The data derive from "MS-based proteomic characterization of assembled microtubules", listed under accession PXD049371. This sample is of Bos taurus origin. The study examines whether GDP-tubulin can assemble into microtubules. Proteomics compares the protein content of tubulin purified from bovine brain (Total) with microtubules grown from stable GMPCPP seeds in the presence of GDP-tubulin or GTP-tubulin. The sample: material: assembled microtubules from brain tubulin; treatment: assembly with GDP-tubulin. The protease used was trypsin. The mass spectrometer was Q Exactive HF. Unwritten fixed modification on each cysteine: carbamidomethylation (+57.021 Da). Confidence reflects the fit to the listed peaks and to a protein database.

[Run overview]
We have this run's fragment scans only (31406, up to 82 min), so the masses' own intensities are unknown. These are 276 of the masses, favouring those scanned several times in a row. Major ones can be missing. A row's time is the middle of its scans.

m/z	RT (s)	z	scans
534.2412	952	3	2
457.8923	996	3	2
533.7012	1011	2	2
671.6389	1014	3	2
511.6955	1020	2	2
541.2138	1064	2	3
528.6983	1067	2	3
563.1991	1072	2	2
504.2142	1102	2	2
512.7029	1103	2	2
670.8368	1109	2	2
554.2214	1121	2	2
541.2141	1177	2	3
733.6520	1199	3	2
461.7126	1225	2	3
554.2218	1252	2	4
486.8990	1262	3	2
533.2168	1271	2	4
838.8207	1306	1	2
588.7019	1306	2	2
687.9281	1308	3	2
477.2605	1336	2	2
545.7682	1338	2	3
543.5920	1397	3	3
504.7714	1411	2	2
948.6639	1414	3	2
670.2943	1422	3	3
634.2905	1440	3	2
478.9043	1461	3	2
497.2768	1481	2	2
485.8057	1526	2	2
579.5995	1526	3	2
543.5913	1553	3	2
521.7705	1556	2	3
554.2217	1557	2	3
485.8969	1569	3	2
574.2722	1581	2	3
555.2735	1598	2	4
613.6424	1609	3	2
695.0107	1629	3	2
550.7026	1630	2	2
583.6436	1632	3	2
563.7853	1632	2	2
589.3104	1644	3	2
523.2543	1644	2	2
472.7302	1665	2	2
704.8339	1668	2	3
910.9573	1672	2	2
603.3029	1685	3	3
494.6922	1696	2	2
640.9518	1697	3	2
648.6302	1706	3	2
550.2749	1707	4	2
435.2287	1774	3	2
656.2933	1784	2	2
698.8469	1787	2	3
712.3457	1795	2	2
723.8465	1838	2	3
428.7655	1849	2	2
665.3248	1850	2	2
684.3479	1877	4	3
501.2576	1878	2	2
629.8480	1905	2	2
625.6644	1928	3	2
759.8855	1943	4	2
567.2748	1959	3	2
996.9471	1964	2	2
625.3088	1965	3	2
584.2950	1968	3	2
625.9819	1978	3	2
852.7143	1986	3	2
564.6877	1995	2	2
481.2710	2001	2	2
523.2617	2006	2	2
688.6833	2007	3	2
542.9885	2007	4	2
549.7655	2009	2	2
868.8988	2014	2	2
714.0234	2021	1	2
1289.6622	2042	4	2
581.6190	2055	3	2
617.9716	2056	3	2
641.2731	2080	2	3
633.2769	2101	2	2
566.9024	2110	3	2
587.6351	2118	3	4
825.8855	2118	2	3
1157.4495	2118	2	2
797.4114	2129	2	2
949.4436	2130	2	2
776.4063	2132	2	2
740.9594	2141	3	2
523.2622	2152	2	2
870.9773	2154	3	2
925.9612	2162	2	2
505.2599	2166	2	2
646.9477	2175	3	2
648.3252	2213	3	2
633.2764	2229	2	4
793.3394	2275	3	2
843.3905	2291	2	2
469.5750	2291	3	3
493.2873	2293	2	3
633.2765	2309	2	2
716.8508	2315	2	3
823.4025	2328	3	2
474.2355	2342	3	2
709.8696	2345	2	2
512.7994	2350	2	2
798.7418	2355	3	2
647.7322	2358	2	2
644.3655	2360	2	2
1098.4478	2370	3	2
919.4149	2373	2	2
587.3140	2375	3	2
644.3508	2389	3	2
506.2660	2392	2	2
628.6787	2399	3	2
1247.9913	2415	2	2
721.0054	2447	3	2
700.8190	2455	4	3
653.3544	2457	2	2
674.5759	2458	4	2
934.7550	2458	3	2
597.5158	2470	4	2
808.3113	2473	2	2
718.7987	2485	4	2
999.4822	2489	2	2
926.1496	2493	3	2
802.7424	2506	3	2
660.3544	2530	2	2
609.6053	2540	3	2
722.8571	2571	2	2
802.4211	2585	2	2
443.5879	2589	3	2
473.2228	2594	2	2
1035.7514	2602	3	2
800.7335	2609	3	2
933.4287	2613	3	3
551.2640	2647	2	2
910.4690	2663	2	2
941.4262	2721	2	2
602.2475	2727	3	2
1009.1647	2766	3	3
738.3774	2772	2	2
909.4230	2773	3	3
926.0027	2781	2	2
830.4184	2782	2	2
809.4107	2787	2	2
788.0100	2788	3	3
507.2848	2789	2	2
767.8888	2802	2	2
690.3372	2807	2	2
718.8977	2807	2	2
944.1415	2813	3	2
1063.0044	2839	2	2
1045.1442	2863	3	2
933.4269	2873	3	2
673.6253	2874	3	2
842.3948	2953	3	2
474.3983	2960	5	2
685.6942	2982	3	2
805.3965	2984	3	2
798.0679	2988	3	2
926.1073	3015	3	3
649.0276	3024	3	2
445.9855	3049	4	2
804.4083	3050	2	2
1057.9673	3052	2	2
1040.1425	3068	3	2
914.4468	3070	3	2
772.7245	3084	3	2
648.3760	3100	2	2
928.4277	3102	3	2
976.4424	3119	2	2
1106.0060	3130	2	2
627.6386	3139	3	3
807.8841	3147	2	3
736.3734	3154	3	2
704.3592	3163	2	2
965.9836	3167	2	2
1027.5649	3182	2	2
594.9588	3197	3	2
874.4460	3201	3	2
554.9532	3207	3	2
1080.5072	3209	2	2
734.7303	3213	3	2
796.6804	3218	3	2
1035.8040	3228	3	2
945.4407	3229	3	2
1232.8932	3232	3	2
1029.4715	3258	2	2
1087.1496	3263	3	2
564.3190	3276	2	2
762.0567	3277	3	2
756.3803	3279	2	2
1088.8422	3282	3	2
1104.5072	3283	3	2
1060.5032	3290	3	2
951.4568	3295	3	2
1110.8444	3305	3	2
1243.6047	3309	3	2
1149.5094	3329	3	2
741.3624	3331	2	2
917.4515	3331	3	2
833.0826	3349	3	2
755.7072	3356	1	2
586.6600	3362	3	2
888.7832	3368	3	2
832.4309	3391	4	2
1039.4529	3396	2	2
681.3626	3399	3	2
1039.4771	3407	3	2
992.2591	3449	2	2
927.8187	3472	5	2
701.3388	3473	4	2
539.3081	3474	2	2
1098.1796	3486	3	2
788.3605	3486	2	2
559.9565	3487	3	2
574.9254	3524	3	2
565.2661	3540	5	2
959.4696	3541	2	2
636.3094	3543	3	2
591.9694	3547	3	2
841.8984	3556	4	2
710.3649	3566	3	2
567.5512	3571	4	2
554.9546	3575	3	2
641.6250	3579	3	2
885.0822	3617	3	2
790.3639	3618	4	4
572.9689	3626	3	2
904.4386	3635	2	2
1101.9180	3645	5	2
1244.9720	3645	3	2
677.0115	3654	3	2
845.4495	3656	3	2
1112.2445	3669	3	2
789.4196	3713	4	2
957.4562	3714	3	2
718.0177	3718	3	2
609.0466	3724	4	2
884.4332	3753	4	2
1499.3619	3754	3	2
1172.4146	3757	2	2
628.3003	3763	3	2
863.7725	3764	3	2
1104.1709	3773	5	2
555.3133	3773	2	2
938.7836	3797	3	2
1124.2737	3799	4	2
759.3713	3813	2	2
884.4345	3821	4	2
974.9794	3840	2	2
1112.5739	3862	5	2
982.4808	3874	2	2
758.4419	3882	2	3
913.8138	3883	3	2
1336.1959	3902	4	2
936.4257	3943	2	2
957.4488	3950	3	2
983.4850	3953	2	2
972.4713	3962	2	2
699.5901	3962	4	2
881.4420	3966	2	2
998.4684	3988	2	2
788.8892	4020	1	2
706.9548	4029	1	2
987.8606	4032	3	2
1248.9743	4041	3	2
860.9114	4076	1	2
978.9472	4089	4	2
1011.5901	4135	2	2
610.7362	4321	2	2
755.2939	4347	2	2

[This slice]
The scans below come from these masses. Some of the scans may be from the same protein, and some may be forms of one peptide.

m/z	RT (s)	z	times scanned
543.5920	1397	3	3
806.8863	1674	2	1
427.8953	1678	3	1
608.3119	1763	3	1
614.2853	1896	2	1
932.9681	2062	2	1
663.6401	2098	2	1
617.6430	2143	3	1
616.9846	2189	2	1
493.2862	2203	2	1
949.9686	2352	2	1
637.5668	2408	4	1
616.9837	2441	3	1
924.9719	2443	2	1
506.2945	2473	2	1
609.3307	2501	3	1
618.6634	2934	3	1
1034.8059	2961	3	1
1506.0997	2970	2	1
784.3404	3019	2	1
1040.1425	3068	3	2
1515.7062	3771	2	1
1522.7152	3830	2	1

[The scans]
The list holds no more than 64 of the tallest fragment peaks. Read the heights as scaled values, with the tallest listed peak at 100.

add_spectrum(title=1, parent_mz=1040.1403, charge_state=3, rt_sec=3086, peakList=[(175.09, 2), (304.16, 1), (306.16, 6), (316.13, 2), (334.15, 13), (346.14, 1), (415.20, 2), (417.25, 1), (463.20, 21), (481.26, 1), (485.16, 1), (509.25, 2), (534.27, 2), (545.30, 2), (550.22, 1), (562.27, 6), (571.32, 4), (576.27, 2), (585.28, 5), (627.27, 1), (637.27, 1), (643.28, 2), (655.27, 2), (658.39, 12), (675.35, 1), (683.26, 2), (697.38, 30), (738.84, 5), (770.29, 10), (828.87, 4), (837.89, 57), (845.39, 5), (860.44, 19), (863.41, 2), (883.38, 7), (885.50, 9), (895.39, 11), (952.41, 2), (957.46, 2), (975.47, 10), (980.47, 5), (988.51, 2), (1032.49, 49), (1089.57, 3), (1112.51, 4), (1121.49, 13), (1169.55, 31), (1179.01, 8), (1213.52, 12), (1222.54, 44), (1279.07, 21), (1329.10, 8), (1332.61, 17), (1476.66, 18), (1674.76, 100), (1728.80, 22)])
Fragment assignments: 304.16 = y2 | 306.16 = a2 | 316.13 = internal-WE | 334.15 = b2 | 415.20 = internal-WEV | 417.25 = y3 | 463.20 = b3 | 485.16 = internal-SDEH[+15.9949] | 534.27 = a4 | 545.30 = y4 | 562.27 = b4 | 576.27 = y10-H2O^2+ | 585.28 = y10^2+ | 643.28 = internal-PTGSYH | 658.39 = y5 | 675.35 = b5 | 738.84 = y13^2+ | 828.87 = y15-H2O^2+ | 837.89 = y15^2+ | 860.44 = y7 | 895.39 = y16^2+ | 957.46 = y8-H2O | 975.47 = y8 | 1032.49 = y9 | 1112.51 = y20-H2O^2+ | 1121.49 = y20^2+ | 1169.55 = y10 | 1179.01 = y21^2+ | 1213.52 = y22-H2O^2+ | 1222.54 = y22^2+ | 1279.07 = y23^2+ | 1332.61 = y11 | 1476.66 = y13 | 1674.76 = y15
Best candidate: FWEVISDEH[+15.9949]GIDPTGSYHGDSDLQLER
Reliability: 70%
Other contenders: another sequence or form 30%
Source protein: Tubulin beta-2B chain (TUBB2B, Q6B856), if the peptide is right

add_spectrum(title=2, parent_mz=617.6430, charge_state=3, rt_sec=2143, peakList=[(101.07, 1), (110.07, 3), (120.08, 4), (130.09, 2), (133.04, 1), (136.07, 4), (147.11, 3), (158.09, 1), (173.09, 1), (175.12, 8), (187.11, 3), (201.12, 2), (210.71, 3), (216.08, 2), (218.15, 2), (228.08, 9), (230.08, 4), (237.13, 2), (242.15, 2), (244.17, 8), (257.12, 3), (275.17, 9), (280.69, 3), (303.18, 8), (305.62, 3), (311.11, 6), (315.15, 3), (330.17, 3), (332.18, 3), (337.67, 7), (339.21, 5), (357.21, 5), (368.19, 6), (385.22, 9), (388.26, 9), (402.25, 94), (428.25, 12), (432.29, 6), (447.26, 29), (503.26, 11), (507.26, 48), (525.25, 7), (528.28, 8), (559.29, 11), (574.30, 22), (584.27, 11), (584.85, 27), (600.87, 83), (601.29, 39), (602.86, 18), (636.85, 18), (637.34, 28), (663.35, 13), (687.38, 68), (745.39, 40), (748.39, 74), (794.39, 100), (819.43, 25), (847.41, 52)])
Fragment assignments: 101.07 = Q immonium | 110.07 = H immonium | 130.09 = y1-NH3 | 133.04 = C(cam) immonium | 147.11 = y1 | 201.12 = y2-NH3 | 218.15 = y2 | 242.15 = internal-IGA | 257.12 = internal-QAG | 275.17 = y3 | 388.26 = y4 | 507.26 = b4 | 687.38 = y7 | 748.39 = b6 | 819.43 = b7 | 847.41 = y8
Best candidate: [+27.9949]-EIVHLQAGQCGNQIGAK
Reliability: 45%
Other contenders: [+27.9949]-EIVHIQAGQCGNQIGAK 45%; another sequence or form 10%
Leucine and isoleucine cannot be told apart here.
Source protein: Tubulin beta-2B chain (TUBB2B, Q6B856) (or a close relative)

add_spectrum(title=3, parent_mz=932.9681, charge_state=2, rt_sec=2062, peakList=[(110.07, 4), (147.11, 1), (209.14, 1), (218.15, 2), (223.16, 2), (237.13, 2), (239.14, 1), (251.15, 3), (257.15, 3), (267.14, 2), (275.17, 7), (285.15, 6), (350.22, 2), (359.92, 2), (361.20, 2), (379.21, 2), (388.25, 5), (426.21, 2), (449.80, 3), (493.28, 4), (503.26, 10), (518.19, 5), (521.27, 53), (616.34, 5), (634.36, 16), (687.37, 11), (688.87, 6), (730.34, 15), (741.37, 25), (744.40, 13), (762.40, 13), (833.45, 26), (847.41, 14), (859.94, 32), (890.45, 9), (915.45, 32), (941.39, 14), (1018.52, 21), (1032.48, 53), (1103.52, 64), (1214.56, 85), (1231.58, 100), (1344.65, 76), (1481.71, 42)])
Fragment assignments: 110.07 = H immonium | 147.11 = y1 | 209.14 = internal-VH-CO | 218.15 = y2 | 223.16 = internal-HL-CO | 237.13 = internal-VH | 251.15 = internal-HL | 257.15 = a2 | 267.14 = b2-H2O | 275.17 = y3 | 285.15 = b2 | 350.22 = internal-IVH | 379.21 = internal-HLQ | 388.25 = y4 | 493.28 = a4 | 503.26 = b4-H2O | 521.27 = b4 | 616.34 = b5-H2O | 634.36 = b5 | 687.37 = y7 | 730.34 = b13-H2O^2+ | 741.37 = y14^2+ | 744.40 = b6-H2O | 762.40 = b6 | 833.45 = b7 | 847.41 = y8 | 1018.52 = b9 | 1032.48 = y10 | 1103.52 = y11 | 1214.56 = y12-NH3 | 1231.58 = y12 | 1344.65 = y13 | 1481.71 = y14
Best candidate: [+42.0106]-EIVHLQAGQCGNQIGAK
Reliability: 40%
Other contenders: [+42.0106]-EIVHIQAGQCGNQIGAK 40%; another sequence or form 20%
Leucine and isoleucine cannot be told apart here.
Source protein: Tubulin beta-2B chain (TUBB2B, Q6B856) (or a close relative)

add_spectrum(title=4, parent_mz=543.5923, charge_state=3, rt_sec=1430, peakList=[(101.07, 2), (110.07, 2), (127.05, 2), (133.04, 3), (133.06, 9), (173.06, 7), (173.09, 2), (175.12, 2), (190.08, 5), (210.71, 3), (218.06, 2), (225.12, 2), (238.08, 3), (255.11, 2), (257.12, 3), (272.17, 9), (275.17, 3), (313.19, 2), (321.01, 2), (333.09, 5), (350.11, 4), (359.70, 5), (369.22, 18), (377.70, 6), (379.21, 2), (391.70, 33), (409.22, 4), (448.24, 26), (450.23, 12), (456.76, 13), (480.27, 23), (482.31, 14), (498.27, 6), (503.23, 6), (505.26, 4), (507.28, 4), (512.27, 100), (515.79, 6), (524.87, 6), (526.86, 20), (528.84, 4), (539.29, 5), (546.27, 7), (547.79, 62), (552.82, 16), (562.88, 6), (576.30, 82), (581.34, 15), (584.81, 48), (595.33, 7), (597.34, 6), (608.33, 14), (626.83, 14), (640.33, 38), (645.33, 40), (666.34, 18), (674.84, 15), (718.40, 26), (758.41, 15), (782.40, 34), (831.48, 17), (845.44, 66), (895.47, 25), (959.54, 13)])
Fragment assignments: 101.07 = Q immonium | 110.07 = H immonium | 133.04 = C(cam) immonium | 133.06 = y1 | 173.06 = y2-NH3 | 190.08 = y2 | 218.06 = internal-CG | 257.12 = internal-QAG | 313.19 = internal-LQA | 333.09 = y3-NH3 | 350.11 = y3 | 379.21 = internal-HLQ | 391.70 = b6^2+ | 448.24 = b7^2+ | 512.27 = b8^2+ | 546.27 = b4 | 547.79 = b9^2+ | 576.30 = b10^2+ | 581.34 = b5-CH4SO | 640.33 = b11^2+ | 645.33 = b5 | 718.40 = b6-CH4SO | 782.40 = b6 | 831.48 = b7-CH4SO | 895.47 = b7 | 959.54 = b8-CH4SO
Best candidate: M[+15.9949]REIVHLQAGQCGN
Reliability: 50%
Other contenders: M[+15.9949]REIVHIQAGQCGN 50%
Leucine and isoleucine cannot be told apart here.
Source protein: Tubulin beta-2B chain (TUBB2B, Q6B856) (or a close relative)

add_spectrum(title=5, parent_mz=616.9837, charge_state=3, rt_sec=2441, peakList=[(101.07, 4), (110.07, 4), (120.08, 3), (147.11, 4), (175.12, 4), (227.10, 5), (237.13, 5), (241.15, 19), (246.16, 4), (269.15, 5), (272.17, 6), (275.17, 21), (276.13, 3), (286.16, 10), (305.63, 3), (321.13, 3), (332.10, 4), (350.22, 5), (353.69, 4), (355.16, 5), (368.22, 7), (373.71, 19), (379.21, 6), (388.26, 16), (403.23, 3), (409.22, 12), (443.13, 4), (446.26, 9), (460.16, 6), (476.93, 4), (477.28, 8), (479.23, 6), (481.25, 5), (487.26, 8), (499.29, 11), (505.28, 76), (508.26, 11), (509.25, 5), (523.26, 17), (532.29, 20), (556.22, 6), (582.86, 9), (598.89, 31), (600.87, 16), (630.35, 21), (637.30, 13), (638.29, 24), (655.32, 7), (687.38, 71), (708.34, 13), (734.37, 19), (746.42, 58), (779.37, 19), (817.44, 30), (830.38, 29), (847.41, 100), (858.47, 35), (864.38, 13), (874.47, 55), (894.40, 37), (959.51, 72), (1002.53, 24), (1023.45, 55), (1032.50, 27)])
Fragment assignments: 101.07 = Q immonium | 110.07 = H immonium | 147.11 = y1 | 237.13 = internal-VH | 241.15 = a2 | 269.15 = b2 | 275.17 = y3 | 332.10 = internal-CGN | 350.22 = internal-IVH | 368.22 = b3 | 373.71 = b6^2+ | 379.21 = internal-HLQ | 388.26 = y4 | 409.22 = b7^2+ | 460.16 = internal-QCGN | 477.28 = a4 | 487.26 = b4-H2O | 499.29 = y5-NH3 | 505.28 = b4 | 630.35 = y6 | 687.38 = y7 | 746.42 = b6 | 779.37 = b14-NH3^2+ | 817.44 = b7 | 830.38 = y8-NH3 | 847.41 = y8 | 874.47 = b8 | 1002.53 = b9 | 1032.50 = y10
Best candidate: [+26.0157]-EIVHLQAGQCGNQIGAK
Reliability: 45%
Other contenders: [+26.0157]-EIVHIQAGQCGNQIGAK 45%
Leucine and isoleucine cannot be told apart here.
Source protein: Tubulin beta-2B chain (TUBB2B, Q6B856) (or a close relative)

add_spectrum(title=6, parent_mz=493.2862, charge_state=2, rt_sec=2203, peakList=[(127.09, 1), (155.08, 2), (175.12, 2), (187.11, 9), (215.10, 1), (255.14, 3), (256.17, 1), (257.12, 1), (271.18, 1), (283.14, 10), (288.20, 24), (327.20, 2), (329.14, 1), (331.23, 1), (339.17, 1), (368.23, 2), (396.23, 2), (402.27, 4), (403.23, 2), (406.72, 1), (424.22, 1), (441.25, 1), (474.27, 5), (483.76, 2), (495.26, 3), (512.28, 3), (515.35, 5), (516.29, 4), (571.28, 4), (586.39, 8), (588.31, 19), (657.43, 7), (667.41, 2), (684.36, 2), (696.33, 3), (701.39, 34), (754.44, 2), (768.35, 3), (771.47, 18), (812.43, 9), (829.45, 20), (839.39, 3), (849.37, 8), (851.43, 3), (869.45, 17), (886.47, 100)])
Fragment assignments: 187.11 = a2 | 215.10 = b2 | 329.14 = b3 | 331.23 = y3 | 402.27 = y4 | 515.35 = y5 | 586.39 = y6 | 657.43 = y7 | 754.44 = y8-NH3 | 771.47 = y8
Best candidate: DVNAAIAAIK
Reliability: 99%
Source protein: Tubulin alpha-4A chain (TUBA4A, P81948)

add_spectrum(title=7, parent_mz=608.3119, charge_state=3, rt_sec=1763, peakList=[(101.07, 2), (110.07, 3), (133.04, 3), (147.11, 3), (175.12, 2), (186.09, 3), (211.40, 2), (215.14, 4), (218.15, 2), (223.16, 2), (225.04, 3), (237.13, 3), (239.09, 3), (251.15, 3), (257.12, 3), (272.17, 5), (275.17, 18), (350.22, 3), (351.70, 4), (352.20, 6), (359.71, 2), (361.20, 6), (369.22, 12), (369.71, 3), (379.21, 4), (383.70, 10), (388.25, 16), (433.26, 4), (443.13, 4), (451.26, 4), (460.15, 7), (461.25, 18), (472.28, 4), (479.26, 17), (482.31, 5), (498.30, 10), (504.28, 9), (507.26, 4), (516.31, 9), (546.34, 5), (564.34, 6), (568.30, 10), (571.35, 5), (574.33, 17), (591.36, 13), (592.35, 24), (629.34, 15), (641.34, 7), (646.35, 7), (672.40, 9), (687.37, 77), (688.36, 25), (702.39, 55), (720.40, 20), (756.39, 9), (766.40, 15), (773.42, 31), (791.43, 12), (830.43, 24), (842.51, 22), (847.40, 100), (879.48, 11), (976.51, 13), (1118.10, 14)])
Fragment assignments: 101.07 = Q immonium | 110.07 = H immonium | 133.04 = C(cam) immonium | 147.11 = y1 | 186.09 = internal-GQ | 215.14 = a2 | 218.15 = y2 | 237.13 = internal-VH | 257.12 = internal-QAG | 275.17 = y3 | 350.22 = internal-IVH | 351.70 = b6-H2O^2+ | 352.20 = b6-NH3^2+ | 379.21 = internal-HLQ | 388.25 = y4 | 451.26 = a4 | 460.15 = internal-QCGN | 461.25 = b4-H2O | 479.26 = b4 | 516.31 = y5 | 564.34 = a5 | 574.33 = b5-H2O | 592.35 = b5 | 687.37 = y7 | 702.39 = b6-H2O | 720.40 = b6 | 773.42 = b7-H2O | 791.43 = b7 | 830.43 = b8-H2O | 847.40 = y8 | 976.51 = b9
Best candidate: EIVHLQAGQCGNQIGAK
Reliability: 50%
Other contenders: EIVHIQAGQCGNQIGAK 50%
Leucine and isoleucine cannot be told apart here.
Source protein: Tubulin beta-2B chain (TUBB2B, Q6B856) (or a close relative)

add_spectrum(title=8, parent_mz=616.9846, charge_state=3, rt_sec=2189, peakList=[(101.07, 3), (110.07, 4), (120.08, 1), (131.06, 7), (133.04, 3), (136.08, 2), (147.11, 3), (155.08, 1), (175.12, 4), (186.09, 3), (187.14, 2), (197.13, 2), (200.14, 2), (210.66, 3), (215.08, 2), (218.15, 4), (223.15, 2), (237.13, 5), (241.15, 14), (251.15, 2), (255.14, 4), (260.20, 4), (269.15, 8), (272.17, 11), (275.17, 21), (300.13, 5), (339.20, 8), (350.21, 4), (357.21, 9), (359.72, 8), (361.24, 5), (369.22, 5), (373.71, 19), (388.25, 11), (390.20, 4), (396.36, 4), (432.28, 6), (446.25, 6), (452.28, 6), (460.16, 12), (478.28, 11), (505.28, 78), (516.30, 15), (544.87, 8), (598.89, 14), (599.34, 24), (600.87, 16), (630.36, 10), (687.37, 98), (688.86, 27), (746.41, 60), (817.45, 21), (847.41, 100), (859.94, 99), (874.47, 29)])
Fragment assignments: 101.07 = Q immonium | 110.07 = H immonium | 133.04 = C(cam) immonium | 147.11 = y1 | 186.09 = internal-GQ | 200.14 = y2-H2O | 218.15 = y2 | 237.13 = internal-VH | 241.15 = a2 | 251.15 = internal-HL | 269.15 = b2 | 275.17 = y3 | 300.13 = internal-GNQ | 350.21 = b3-H2O | 373.71 = b6^2+ | 388.25 = y4 | 460.16 = internal-QCGN | 478.28 = internal-VHLQ | 505.28 = b4 | 630.36 = y6 | 687.37 = y7 | 746.41 = b6 | 817.45 = b7 | 847.41 = y8 | 874.47 = b8
Best candidate: [+26.0157]-EIVHLQAGQCGNQIGAK
Reliability: 45%
Other contenders: [+26.0157]-EIVHIQAGQCGNQIGAK 45%
Leucine and isoleucine cannot be told apart here.
Source protein: Tubulin beta-2B chain (TUBB2B, Q6B856) (or a close relative)

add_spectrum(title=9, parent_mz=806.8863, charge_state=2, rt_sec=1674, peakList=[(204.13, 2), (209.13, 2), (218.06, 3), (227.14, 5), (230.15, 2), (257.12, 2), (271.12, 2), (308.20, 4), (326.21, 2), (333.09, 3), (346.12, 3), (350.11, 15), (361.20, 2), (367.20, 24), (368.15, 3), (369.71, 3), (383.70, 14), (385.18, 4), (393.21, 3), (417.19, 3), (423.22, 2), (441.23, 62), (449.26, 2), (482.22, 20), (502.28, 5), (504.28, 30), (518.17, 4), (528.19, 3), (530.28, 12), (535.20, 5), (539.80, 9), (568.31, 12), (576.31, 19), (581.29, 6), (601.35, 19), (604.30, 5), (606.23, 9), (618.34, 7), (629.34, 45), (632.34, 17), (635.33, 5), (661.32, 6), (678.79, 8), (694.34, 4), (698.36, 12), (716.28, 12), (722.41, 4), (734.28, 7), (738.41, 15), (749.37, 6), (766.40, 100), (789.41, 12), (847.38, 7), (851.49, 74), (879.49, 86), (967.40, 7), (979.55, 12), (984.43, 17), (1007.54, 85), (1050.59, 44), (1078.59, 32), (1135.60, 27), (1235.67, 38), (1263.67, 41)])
Fragment assignments: 218.06 = internal-CG | 257.12 = internal-QAG | 271.12 = b2-NH3 | 333.09 = y3-NH3 | 346.12 = internal-GQC | 350.11 = y3 | 385.18 = internal-QAGQ | 417.19 = b3 | 502.28 = a4 | 504.28 = b8^2+ | 518.17 = y5-NH3 | 530.28 = b4 | 535.20 = y5 | 539.80 = b9^2+ | 568.31 = b10^2+ | 601.35 = a5 | 606.23 = y6 | 629.34 = b5 | 632.34 = b11^2+ | 734.28 = y7 | 738.41 = a6 | 749.37 = b6-NH3 | 766.40 = b6 | 847.38 = y8 | 851.49 = a7 | 879.49 = b7 | 967.40 = y9-NH3 | 979.55 = a8 | 984.43 = y9 | 1007.54 = b8 | 1050.59 = a9 | 1078.59 = b9 | 1135.60 = b10 | 1235.67 = a11 | 1263.67 = b11
Best candidate: MREIVHLQAGQCGN
Reliability: 50%
Other contenders: MREIVHIQAGQCGN 50%
Leucine and isoleucine cannot be told apart here.
Source protein: Tubulin beta-2B chain (TUBB2B, Q6B856) (or a close relative)

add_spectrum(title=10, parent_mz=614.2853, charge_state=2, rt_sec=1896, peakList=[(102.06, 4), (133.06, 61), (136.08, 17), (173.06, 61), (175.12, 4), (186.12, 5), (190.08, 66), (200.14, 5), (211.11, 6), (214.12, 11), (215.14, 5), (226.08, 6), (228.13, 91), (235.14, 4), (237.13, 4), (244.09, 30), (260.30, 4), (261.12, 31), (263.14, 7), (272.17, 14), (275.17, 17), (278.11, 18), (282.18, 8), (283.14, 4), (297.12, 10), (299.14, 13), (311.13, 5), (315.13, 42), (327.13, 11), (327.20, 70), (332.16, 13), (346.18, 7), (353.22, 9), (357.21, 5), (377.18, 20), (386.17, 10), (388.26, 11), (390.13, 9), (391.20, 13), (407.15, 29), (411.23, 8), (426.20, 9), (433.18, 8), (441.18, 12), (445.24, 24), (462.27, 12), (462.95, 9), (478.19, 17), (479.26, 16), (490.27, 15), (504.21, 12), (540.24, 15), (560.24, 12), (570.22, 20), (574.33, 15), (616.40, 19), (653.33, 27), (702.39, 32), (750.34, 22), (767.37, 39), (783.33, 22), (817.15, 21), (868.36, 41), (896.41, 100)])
Fragment assignments: 102.06 = E immonium | 133.06 = y1 | 136.08 = Y immonium | 173.06 = y2-NH3 | 186.12 = internal-NV-CO | 190.08 = y2 | 200.14 = a2 | 211.11 = b2-NH3 | 214.12 = internal-NV | 228.13 = b2 | 235.14 = internal-VY-CO | 244.09 = y3-NH3 | 261.12 = y3 | 263.14 = internal-VY | 278.11 = internal-YN | 299.14 = internal-YY-CO | 315.13 = y4-NH3 | 327.13 = internal-YY | 327.20 = b3 | 332.16 = y4 | 377.18 = internal-NVY | 386.17 = internal-NEAA | 407.15 = internal-YNE | 426.20 = internal-VYY | 441.18 = internal-YYN | 478.19 = internal-YNEA | 490.27 = b4 | 540.24 = internal-NVYY | 570.22 = internal-YYNE | 653.33 = b5 | 750.34 = b6-NH3 | 767.37 = b6 | 896.41 = b7
Best candidate: INVYYNEAAGN
Reliability: 99%
Source protein: a variant or close relative of Tubulin beta-2B chain (TUBB2B, Q6B856)

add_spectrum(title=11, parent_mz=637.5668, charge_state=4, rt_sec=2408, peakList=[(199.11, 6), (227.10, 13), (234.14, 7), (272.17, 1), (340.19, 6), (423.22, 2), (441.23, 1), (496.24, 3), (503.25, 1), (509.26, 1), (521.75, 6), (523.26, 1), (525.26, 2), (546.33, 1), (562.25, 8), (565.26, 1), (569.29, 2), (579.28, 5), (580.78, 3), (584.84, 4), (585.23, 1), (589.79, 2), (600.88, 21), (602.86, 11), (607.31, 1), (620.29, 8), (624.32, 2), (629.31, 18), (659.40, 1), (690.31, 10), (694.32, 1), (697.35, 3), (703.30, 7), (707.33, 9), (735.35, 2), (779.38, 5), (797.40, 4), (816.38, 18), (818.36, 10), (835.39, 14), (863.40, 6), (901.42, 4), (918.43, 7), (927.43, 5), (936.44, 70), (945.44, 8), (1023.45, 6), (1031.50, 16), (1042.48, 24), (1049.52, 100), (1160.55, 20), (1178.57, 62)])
Fragment assignments: -
Best candidate: none found

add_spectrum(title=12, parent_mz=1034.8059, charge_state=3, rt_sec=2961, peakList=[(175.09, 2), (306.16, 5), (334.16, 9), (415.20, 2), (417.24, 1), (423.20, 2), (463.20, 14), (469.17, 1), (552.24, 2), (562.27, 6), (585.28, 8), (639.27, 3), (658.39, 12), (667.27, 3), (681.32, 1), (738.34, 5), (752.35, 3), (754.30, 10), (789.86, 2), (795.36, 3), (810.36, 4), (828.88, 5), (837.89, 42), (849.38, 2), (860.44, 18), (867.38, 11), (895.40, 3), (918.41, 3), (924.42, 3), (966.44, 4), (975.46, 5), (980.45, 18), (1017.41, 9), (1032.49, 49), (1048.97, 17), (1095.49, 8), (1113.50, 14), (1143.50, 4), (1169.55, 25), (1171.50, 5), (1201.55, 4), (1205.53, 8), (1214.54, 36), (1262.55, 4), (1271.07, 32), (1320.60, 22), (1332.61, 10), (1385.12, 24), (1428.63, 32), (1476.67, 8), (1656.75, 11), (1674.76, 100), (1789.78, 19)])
Fragment assignments: 306.16 = a2 | 334.16 = b2 | 415.20 = internal-WEV | 417.24 = y3 | 423.20 = internal-HGID | 463.20 = b3 | 562.27 = b4 | 585.28 = y10^2+ | 658.39 = y5 | 828.88 = y15-H2O^2+ | 837.89 = y15^2+ | 860.44 = y7 | 895.40 = y16^2+ | 975.46 = y8 | 980.45 = y18^2+ | 1032.49 = y9 | 1048.97 = y19^2+ | 1113.50 = y20^2+ | 1143.50 = b9 | 1169.55 = y10 | 1205.53 = y22-H2O^2+ | 1214.54 = y22^2+ | 1262.55 = y23-NH3^2+ | 1271.07 = y23^2+ | 1320.60 = y24^2+ | 1332.61 = y11 | 1385.12 = y25^2+ | 1428.63 = b12 | 1476.67 = y13 | 1656.75 = y15-H2O | 1674.76 = y15 | 1789.78 = y16
Best candidate: FWEVISDEHGIDPTGSYHGDSDLQLER
Reliability: 99%
Source protein: Tubulin beta-2B chain (TUBB2B, Q6B856)

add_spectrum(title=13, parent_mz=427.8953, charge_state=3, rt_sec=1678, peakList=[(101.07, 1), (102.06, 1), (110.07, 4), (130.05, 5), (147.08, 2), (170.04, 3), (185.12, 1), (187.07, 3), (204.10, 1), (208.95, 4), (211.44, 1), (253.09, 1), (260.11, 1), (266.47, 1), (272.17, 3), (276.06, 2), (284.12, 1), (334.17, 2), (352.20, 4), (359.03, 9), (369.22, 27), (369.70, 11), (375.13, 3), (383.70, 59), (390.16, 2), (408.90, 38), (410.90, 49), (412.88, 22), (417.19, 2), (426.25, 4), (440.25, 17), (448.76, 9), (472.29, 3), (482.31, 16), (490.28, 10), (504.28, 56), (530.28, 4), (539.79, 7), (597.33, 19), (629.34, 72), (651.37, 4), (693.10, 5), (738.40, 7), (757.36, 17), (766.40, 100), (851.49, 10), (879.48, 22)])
Fragment assignments: 101.07 = Q immonium | 102.06 = E immonium | 110.07 = H immonium | 130.05 = y1-NH3 | 147.08 = y1 | 187.07 = y2-NH3 | 204.10 = y2 | 383.70 = b6^2+ | 417.19 = b3 | 440.25 = b7^2+ | 504.28 = b8^2+ | 530.28 = b4 | 539.79 = b9^2+ | 629.34 = b5 | 738.40 = a6 | 766.40 = b6 | 851.49 = a7 | 879.48 = b7
Best candidate: MREIVHLQAGQ
Reliability: 50%
Other contenders: MREIVHIQAGQ 50%
Leucine and isoleucine cannot be told apart here.
Source protein: Tubulin beta-2B chain (TUBB2B, Q6B856) (or a close relative)

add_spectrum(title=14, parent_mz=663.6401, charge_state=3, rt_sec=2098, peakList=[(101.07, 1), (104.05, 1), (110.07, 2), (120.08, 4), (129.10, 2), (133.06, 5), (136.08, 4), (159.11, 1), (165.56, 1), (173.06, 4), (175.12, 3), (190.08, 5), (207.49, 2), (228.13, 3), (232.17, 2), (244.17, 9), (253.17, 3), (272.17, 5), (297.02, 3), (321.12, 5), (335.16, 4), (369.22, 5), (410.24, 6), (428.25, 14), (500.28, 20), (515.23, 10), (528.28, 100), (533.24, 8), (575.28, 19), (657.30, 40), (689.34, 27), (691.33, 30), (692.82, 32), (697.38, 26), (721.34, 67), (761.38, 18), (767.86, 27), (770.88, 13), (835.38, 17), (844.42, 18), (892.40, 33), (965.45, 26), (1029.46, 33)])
Fragment assignments: 101.07 = Q immonium | 104.05 = M immonium | 110.07 = H immonium | 133.06 = y1 | 173.06 = y2-NH3 | 190.08 = y2 | 228.13 = internal-AGV | 321.12 = y3 | 515.23 = b8^2+ | 657.30 = b11^2+ | 692.82 = b12^2+ | 721.34 = b13^2+ | 892.40 = b7 | 1029.46 = b8
Best candidate: M[+15.9949]RECISVHVGQAGVQMGN
Reliability: 99%
Source protein: Tubulin alpha-4A chain (TUBA4A, P81948)

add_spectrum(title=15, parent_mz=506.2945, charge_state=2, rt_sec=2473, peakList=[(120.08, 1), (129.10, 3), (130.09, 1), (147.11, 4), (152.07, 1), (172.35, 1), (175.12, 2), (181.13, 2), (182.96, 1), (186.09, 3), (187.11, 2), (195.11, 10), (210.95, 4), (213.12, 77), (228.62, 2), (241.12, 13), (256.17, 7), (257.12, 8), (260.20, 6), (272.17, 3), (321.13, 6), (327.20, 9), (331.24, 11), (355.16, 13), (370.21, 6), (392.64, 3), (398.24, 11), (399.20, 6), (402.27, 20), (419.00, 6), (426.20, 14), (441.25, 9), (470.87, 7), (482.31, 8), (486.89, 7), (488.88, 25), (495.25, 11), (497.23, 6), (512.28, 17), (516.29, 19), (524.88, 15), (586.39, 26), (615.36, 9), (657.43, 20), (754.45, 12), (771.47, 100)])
Compared with scan 6, the neutral mass is about 26.02 Da heavier. Shared peaks include that scan's y3, y4, y6, y7 and y8. Moved by the same mass: that scan's b2 to 241.12, b3 to 355.16.
Fragment assignments: 129.10 = y1-H2O | 130.09 = y1-NH3 | 147.11 = y1 | 186.09 = internal-NA | 213.12 = a2 | 241.12 = b2 | 256.17 = internal-AAI | 257.12 = internal-NAA | 260.20 = y2 | 327.20 = internal-AAIA | 331.24 = y3 | 355.16 = b3 | 370.21 = internal-NAAI | 402.27 = y4 | 426.20 = b4 | 497.23 = b5 | 586.39 = y6 | 657.43 = y7 | 754.45 = y8-NH3 | 771.47 = y8
Best candidate: [+26.0157]-DVNAAIAAIK
Reliability: 85%
Other contenders: another sequence or form 15%
Source protein: Tubulin alpha-4A chain (TUBA4A, P81948)

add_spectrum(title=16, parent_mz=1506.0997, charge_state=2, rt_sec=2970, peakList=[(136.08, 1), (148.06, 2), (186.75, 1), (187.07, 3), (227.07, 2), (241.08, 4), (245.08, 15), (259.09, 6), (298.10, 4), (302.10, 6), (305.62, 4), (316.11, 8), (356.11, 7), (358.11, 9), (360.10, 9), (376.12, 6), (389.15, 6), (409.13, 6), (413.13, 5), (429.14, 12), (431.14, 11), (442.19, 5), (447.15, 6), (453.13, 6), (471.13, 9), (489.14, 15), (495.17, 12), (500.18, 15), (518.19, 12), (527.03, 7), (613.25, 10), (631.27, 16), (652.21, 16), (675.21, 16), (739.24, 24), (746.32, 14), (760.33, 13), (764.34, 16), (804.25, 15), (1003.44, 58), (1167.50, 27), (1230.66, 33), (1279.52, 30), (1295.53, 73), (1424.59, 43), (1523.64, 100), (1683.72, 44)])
Fragment assignments: 136.08 = Y immonium | 148.06 = y1 | 187.07 = internal-EG | 227.07 = b2-H2O | 245.08 = b2 | 259.09 = y2-H2O | 302.10 = internal-DEG | 316.11 = y3-H2O | 358.11 = b3-H2O | 360.10 = internal-DED | 376.12 = b3 | 389.15 = internal-DMAA | 429.14 = b4-H2O | 431.14 = internal-EDEG | 447.15 = b4 | 489.14 = internal-EDED | 495.17 = internal-DSYE | 500.18 = b5-H2O | 518.19 = b5 | 631.27 = b6 | 804.25 = y7-H2O | 1003.44 = b9 | 1295.53 = b11 | 1424.59 = b12 | 1523.64 = b13
Best candidate: EDMAALEKDYEEVGIDSYEDEDEGEE with an M+2 precursor
Reliability: 90%
Source protein: Tubulin alpha-4A chain (TUBA4A, P81948)

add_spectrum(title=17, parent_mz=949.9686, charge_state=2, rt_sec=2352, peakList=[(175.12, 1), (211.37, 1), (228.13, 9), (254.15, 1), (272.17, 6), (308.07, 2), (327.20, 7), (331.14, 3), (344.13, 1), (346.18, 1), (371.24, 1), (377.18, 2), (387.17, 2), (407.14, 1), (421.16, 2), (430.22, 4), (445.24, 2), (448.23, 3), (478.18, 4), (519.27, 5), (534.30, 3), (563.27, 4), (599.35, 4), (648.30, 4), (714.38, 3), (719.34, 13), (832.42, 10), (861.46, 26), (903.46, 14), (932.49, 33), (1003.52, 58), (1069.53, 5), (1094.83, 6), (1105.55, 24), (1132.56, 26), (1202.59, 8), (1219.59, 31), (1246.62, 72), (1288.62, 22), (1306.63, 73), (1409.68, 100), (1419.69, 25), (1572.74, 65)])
Relative to scan 10, the neutral mass is about 671.37 Da heavier. Shared peaks include scan 10's b2 and b3. Moved by the same mass: that scan's y2 to 861.46 (y7 here), y3 to 932.49 (y8 here), y4 to 1003.52 (y9 here).
Fragment assignments: 175.12 = y1 | 228.13 = b2 | 272.17 = y2 | 327.20 = b3 | 371.24 = y3 | 377.18 = internal-NVY | 534.30 = y4 | 861.46 = y7 | 932.49 = y8 | 1003.52 = y9 | 1132.56 = y10 | 1246.62 = y11 | 1409.68 = y12 | 1572.74 = y13
Best candidate: INVYYNEAAGNK[+27.9949]YVPR
Reliability: 90%
Source protein: a variant or close relative of Tubulin beta-2B chain (TUBB2B, Q6B856)

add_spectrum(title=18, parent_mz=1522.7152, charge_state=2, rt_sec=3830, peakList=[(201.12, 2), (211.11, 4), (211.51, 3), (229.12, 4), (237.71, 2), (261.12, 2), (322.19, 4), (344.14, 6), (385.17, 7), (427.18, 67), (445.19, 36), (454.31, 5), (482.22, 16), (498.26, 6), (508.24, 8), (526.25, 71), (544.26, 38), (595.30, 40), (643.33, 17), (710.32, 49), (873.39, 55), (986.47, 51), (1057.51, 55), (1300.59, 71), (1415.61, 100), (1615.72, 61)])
Fragment assignments: 201.12 = internal-SI | 211.11 = internal-VE-H2O | 229.12 = internal-VE | 322.19 = y2 | 482.22 = y3 | 595.30 = y4 | 710.32 = y5 | 873.39 = y6 | 986.47 = y7 | 1057.51 = y8 | 1300.59 = y10 | 1415.61 = y11 | 1615.72 = y13
Best candidate: VHQLVENTDETYSIDNEALYDICFR
Reliability: 90%
Source protein: a variant or close relative of Tubulin beta-2B chain (TUBB2B, Q6B856)

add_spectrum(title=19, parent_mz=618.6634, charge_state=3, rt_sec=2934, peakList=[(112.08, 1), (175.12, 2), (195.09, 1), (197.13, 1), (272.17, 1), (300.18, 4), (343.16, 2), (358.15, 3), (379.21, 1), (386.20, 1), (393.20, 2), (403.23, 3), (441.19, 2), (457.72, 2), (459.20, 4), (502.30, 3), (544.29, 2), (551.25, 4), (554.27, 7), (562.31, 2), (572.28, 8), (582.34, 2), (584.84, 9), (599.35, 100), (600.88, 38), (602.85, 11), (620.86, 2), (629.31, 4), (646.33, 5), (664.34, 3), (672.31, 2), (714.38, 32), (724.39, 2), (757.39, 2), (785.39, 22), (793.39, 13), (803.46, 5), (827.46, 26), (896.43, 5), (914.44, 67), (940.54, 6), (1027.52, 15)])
Fragment assignments: 175.12 = y1 | 195.09 = b2 | 197.13 = internal-PV | 300.18 = y5^2+ | 343.16 = internal-GK[+27.9949]E | 358.15 = b3 | 386.20 = y3-NH3 | 393.20 = b7^2+ | 403.23 = y3 | 441.19 = b4-H2O | 457.72 = b8^2+ | 459.20 = b4 | 502.30 = y4 | 544.29 = a5 | 554.27 = b5-H2O | 572.28 = b5 | 599.35 = y5 | 629.31 = b6 | 714.38 = y6 | 785.39 = b7 | 827.46 = y7 | 896.43 = b8-H2O | 914.44 = b8 | 940.54 = y8 | 1027.52 = b9
Best candidate: GHYTIGK[+27.9949]EIIDPVLDR
Reliability: 90%
Source protein: Tubulin alpha-4A chain (TUBA4A, P81948)

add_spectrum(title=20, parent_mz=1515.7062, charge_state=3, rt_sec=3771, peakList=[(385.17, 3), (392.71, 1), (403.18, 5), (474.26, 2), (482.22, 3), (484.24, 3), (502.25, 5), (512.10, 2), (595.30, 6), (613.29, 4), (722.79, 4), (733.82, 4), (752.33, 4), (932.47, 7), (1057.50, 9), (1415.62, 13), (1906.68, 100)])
Fragment assignments: 385.17 = b4-H2O | 403.18 = b4 | 482.22 = y3 | 484.24 = b5-H2O | 502.25 = b5 | 595.30 = y4 | 1057.50 = y8 | 1415.62 = y11
Best candidate: VSDTVVEPYN[+0.9840]AVLALHQLVLNSDACFCIDNEALYDICFR
Reliability: 20%
Other contenders: VSDTVVEPYNAVLALHQLVLN[+0.9840]SDACFCIDNEALYDICFR 20%; VSDTVVEPYNAVLALHQLVLNSDACFCIDNEALYDICFR with an M+1 precursor 10%; VSDTVVEPYNAVLALHQ[+0.9840]LVLNSDACFCIDNEALYDICFR 5%; another sequence or form 45%
Either deamidation, or the instrument picked a heavier isotope.
Source protein: a variant or close relative of Tubulin beta-2B chain (TUBB2B, Q6B856), if the peptide is right

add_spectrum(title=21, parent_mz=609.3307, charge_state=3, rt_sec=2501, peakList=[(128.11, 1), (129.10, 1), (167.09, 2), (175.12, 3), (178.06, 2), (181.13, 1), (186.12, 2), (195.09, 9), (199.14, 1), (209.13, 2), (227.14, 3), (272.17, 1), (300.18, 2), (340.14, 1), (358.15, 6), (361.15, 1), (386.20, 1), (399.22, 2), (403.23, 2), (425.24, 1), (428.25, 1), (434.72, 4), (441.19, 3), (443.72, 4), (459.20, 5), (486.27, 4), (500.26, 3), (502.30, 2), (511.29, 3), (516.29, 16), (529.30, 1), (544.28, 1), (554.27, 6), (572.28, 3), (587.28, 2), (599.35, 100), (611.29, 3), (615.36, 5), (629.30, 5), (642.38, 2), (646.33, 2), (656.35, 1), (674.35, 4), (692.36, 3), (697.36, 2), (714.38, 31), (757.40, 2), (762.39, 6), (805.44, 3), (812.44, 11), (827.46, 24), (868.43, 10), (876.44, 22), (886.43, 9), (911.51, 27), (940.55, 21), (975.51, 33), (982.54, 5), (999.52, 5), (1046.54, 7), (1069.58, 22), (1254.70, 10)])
Compared with scan 19, the neutral mass is about 28.00 Da lighter. The peaks in common include that scan's y1, y3, y4, y5, y5^2+, y6, y7 and y8. Shifted by that mass, divided by the ion's charge: scan 19's b7 to 757.40, b8 to 886.43, b8^2+ to 443.72, b9 to 999.52.
Fragment assignments: 167.09 = a2 | 175.12 = y1 | 186.12 = internal-GK | 195.09 = b2 | 300.18 = y5^2+ | 340.14 = b3-H2O | 358.15 = b3 | 386.20 = y3-NH3 | 403.23 = y3 | 425.24 = internal-IDPV | 428.25 = internal-IGKE | 434.72 = b8-H2O^2+ | 441.19 = b4-H2O | 443.72 = b8^2+ | 459.20 = b4 | 500.26 = b9^2+ | 502.30 = y4 | 554.27 = b5-H2O | 572.28 = b5 | 599.35 = y5 | 611.29 = b6-H2O | 629.30 = b6 | 697.36 = y6-NH3 | 714.38 = y6 | 757.40 = b7 | 827.46 = y7 | 868.43 = b8-H2O | 886.43 = b8 | 940.55 = y8 | 999.52 = b9 | 1069.58 = y9 | 1254.70 = y11
Best candidate: GHYTIGKEIIDPVLDR
Reliability: 99%
Source protein: Tubulin alpha-4A chain (TUBA4A, P81948)

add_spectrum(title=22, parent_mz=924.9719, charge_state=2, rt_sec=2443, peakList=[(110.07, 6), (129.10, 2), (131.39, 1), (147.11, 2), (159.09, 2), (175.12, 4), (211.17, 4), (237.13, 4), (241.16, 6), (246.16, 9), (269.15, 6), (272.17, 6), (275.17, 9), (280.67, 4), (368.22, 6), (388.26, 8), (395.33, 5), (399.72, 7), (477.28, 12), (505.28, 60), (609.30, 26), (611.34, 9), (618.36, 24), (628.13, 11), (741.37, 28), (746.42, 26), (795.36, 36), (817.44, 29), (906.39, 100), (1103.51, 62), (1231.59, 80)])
Fragment assignments: 110.07 = H immonium | 129.10 = y1-H2O | 147.11 = y1 | 237.13 = internal-VH | 241.16 = a2 | 269.15 = b2 | 275.17 = y3 | 368.22 = b3 | 388.26 = y4 | 477.28 = a4 | 505.28 = b4 | 618.36 = b5 | 741.37 = y14^2+ | 746.42 = b6 | 1103.51 = y11 | 1231.59 = y12
Best candidate: [+26.0157]-EIVHLQAGQCGNQIGAK
Reliability: 45%
Other contenders: [+26.0157]-EIVHIQAGQCGNQIGAK 45%
Leucine and isoleucine cannot be told apart here.
Source protein: Tubulin beta-2B chain (TUBB2B, Q6B856) (or a close relative)

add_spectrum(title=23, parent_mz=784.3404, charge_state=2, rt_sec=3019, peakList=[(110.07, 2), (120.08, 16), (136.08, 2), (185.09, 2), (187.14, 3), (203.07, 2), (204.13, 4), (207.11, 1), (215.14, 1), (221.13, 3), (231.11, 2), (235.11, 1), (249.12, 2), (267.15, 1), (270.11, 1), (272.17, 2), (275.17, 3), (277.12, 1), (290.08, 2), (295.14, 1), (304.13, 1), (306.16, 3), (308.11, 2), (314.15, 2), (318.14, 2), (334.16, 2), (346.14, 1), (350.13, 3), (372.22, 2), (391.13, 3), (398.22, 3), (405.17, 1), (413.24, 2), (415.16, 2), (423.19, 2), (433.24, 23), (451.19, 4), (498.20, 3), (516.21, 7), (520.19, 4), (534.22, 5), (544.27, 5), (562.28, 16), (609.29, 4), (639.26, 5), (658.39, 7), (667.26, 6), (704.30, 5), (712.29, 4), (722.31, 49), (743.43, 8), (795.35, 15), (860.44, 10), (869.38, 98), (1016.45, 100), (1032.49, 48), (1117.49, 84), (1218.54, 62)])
Fragment assignments: 120.08 = F immonium | 203.07 = b2 | 204.13 = y2 | 207.11 = internal-SF-CO | 221.13 = internal-FT-CO | 231.11 = internal-FT-H2O | 235.11 = internal-SF | 249.12 = internal-FT | 267.15 = internal-FF-CO | 275.17 = y3 | 290.08 = internal-CE | 295.14 = internal-FF | 308.11 = internal-FC | 350.13 = b3 | 391.13 = internal-CET | 433.24 = y5 | 451.19 = b4 | 534.22 = b5-H2O | 544.27 = y6-H2O | 562.28 = y6 | 704.30 = y7-H2O | 722.31 = y7 | 869.38 = y8 | 1016.45 = y9 | 1117.49 = y10 | 1218.54 = y11
Best candidate: DSFTTFFCETGAGK
Reliability: 99%
Source protein: Tubulin alpha-4A chain (TUBA4A, P81948)

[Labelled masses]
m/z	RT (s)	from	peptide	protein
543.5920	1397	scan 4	M[+15.9949]REIVHLQAGQCGN (I or L uncertain)	TUBB2B (or a close relative)
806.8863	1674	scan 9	MREIVHLQAGQCGN (I or L uncertain)	TUBB2B (or a close relative)
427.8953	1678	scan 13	MREIVHLQAGQ (I or L uncertain)	TUBB2B (or a close relative)
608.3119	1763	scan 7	EIVHLQAGQCGNQIGAK (I or L uncertain)	TUBB2B (or a close relative)
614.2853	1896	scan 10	INVYYNEAAGN	a variant or close relative of TUBB2B
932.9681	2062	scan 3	[+42.0106]-EIVHLQAGQCGNQIGAK (I or L uncertain)	TUBB2B (or a close relative)
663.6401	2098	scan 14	M[+15.9949]RECISVHVGQAGVQMGN	TUBA4A
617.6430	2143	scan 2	[+27.9949]-EIVHLQAGQCGNQIGAK (I or L uncertain)	TUBB2B (or a close relative)
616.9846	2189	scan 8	[+26.0157]-EIVHLQAGQCGNQIGAK (I or L uncertain)	TUBB2B (or a close relative)
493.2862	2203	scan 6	DVNAAIAAIK	TUBA4A
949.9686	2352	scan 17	INVYYNEAAGNK[+27.9949]YVPR	a variant or close relative of TUBB2B
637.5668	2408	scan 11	unassigned	-
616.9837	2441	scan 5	[+26.0157]-EIVHLQAGQCGNQIGAK (I or L uncertain)	TUBB2B (or a close relative)
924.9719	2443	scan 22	[+26.0157]-EIVHLQAGQCGNQIGAK (I or L uncertain)	TUBB2B (or a close relative)
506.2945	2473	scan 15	[+26.0157]-DVNAAIAAIK	TUBA4A
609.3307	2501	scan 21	GHYTIGKEIIDPVLDR	TUBA4A
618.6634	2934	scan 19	GHYTIGK[+27.9949]EIIDPVLDR	TUBA4A
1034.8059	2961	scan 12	FWEVISDEHGIDPTGSYHGDSDLQLER	TUBB2B
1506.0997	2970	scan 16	EDMAALEKDYEEVGIDSYEDEDEGEE with an M+2 precursor	TUBA4A
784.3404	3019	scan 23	DSFTTFFCETGAGK	TUBA4A
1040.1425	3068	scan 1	FWEVISDEH[+15.9949]GIDPTGSYHGDSDLQLER (uncertain)	TUBB2B, if the peptide is right
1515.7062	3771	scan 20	VSDTVVEPYN[+0.9840]AVLALHQLVLNSDACFCIDNEALYDICFR (only a guess)	a variant or close relative of TUBB2B, if the peptide is right
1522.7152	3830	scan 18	VHQLVENTDETYSIDNEALYDICFR	a variant or close relative of TUBB2B

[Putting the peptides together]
- Scans 2, 3, 4, 5, 7, 8, 9, 10, 12, 13, 17, 18 and 22: 7 peptides of Tubulin beta-2B chain (TUBB2B, Q6B856) or of its close relatives. Scans 1 and 20 may belong here too.
- Scans 6, 14, 15, 16, 19, 21 and 23: 5 peptides of Tubulin alpha-4A chain (TUBA4A, P81948). These scans cover residues 1-18, 47-60, 106-121, 327-336 and 423-448 of its 448 residues.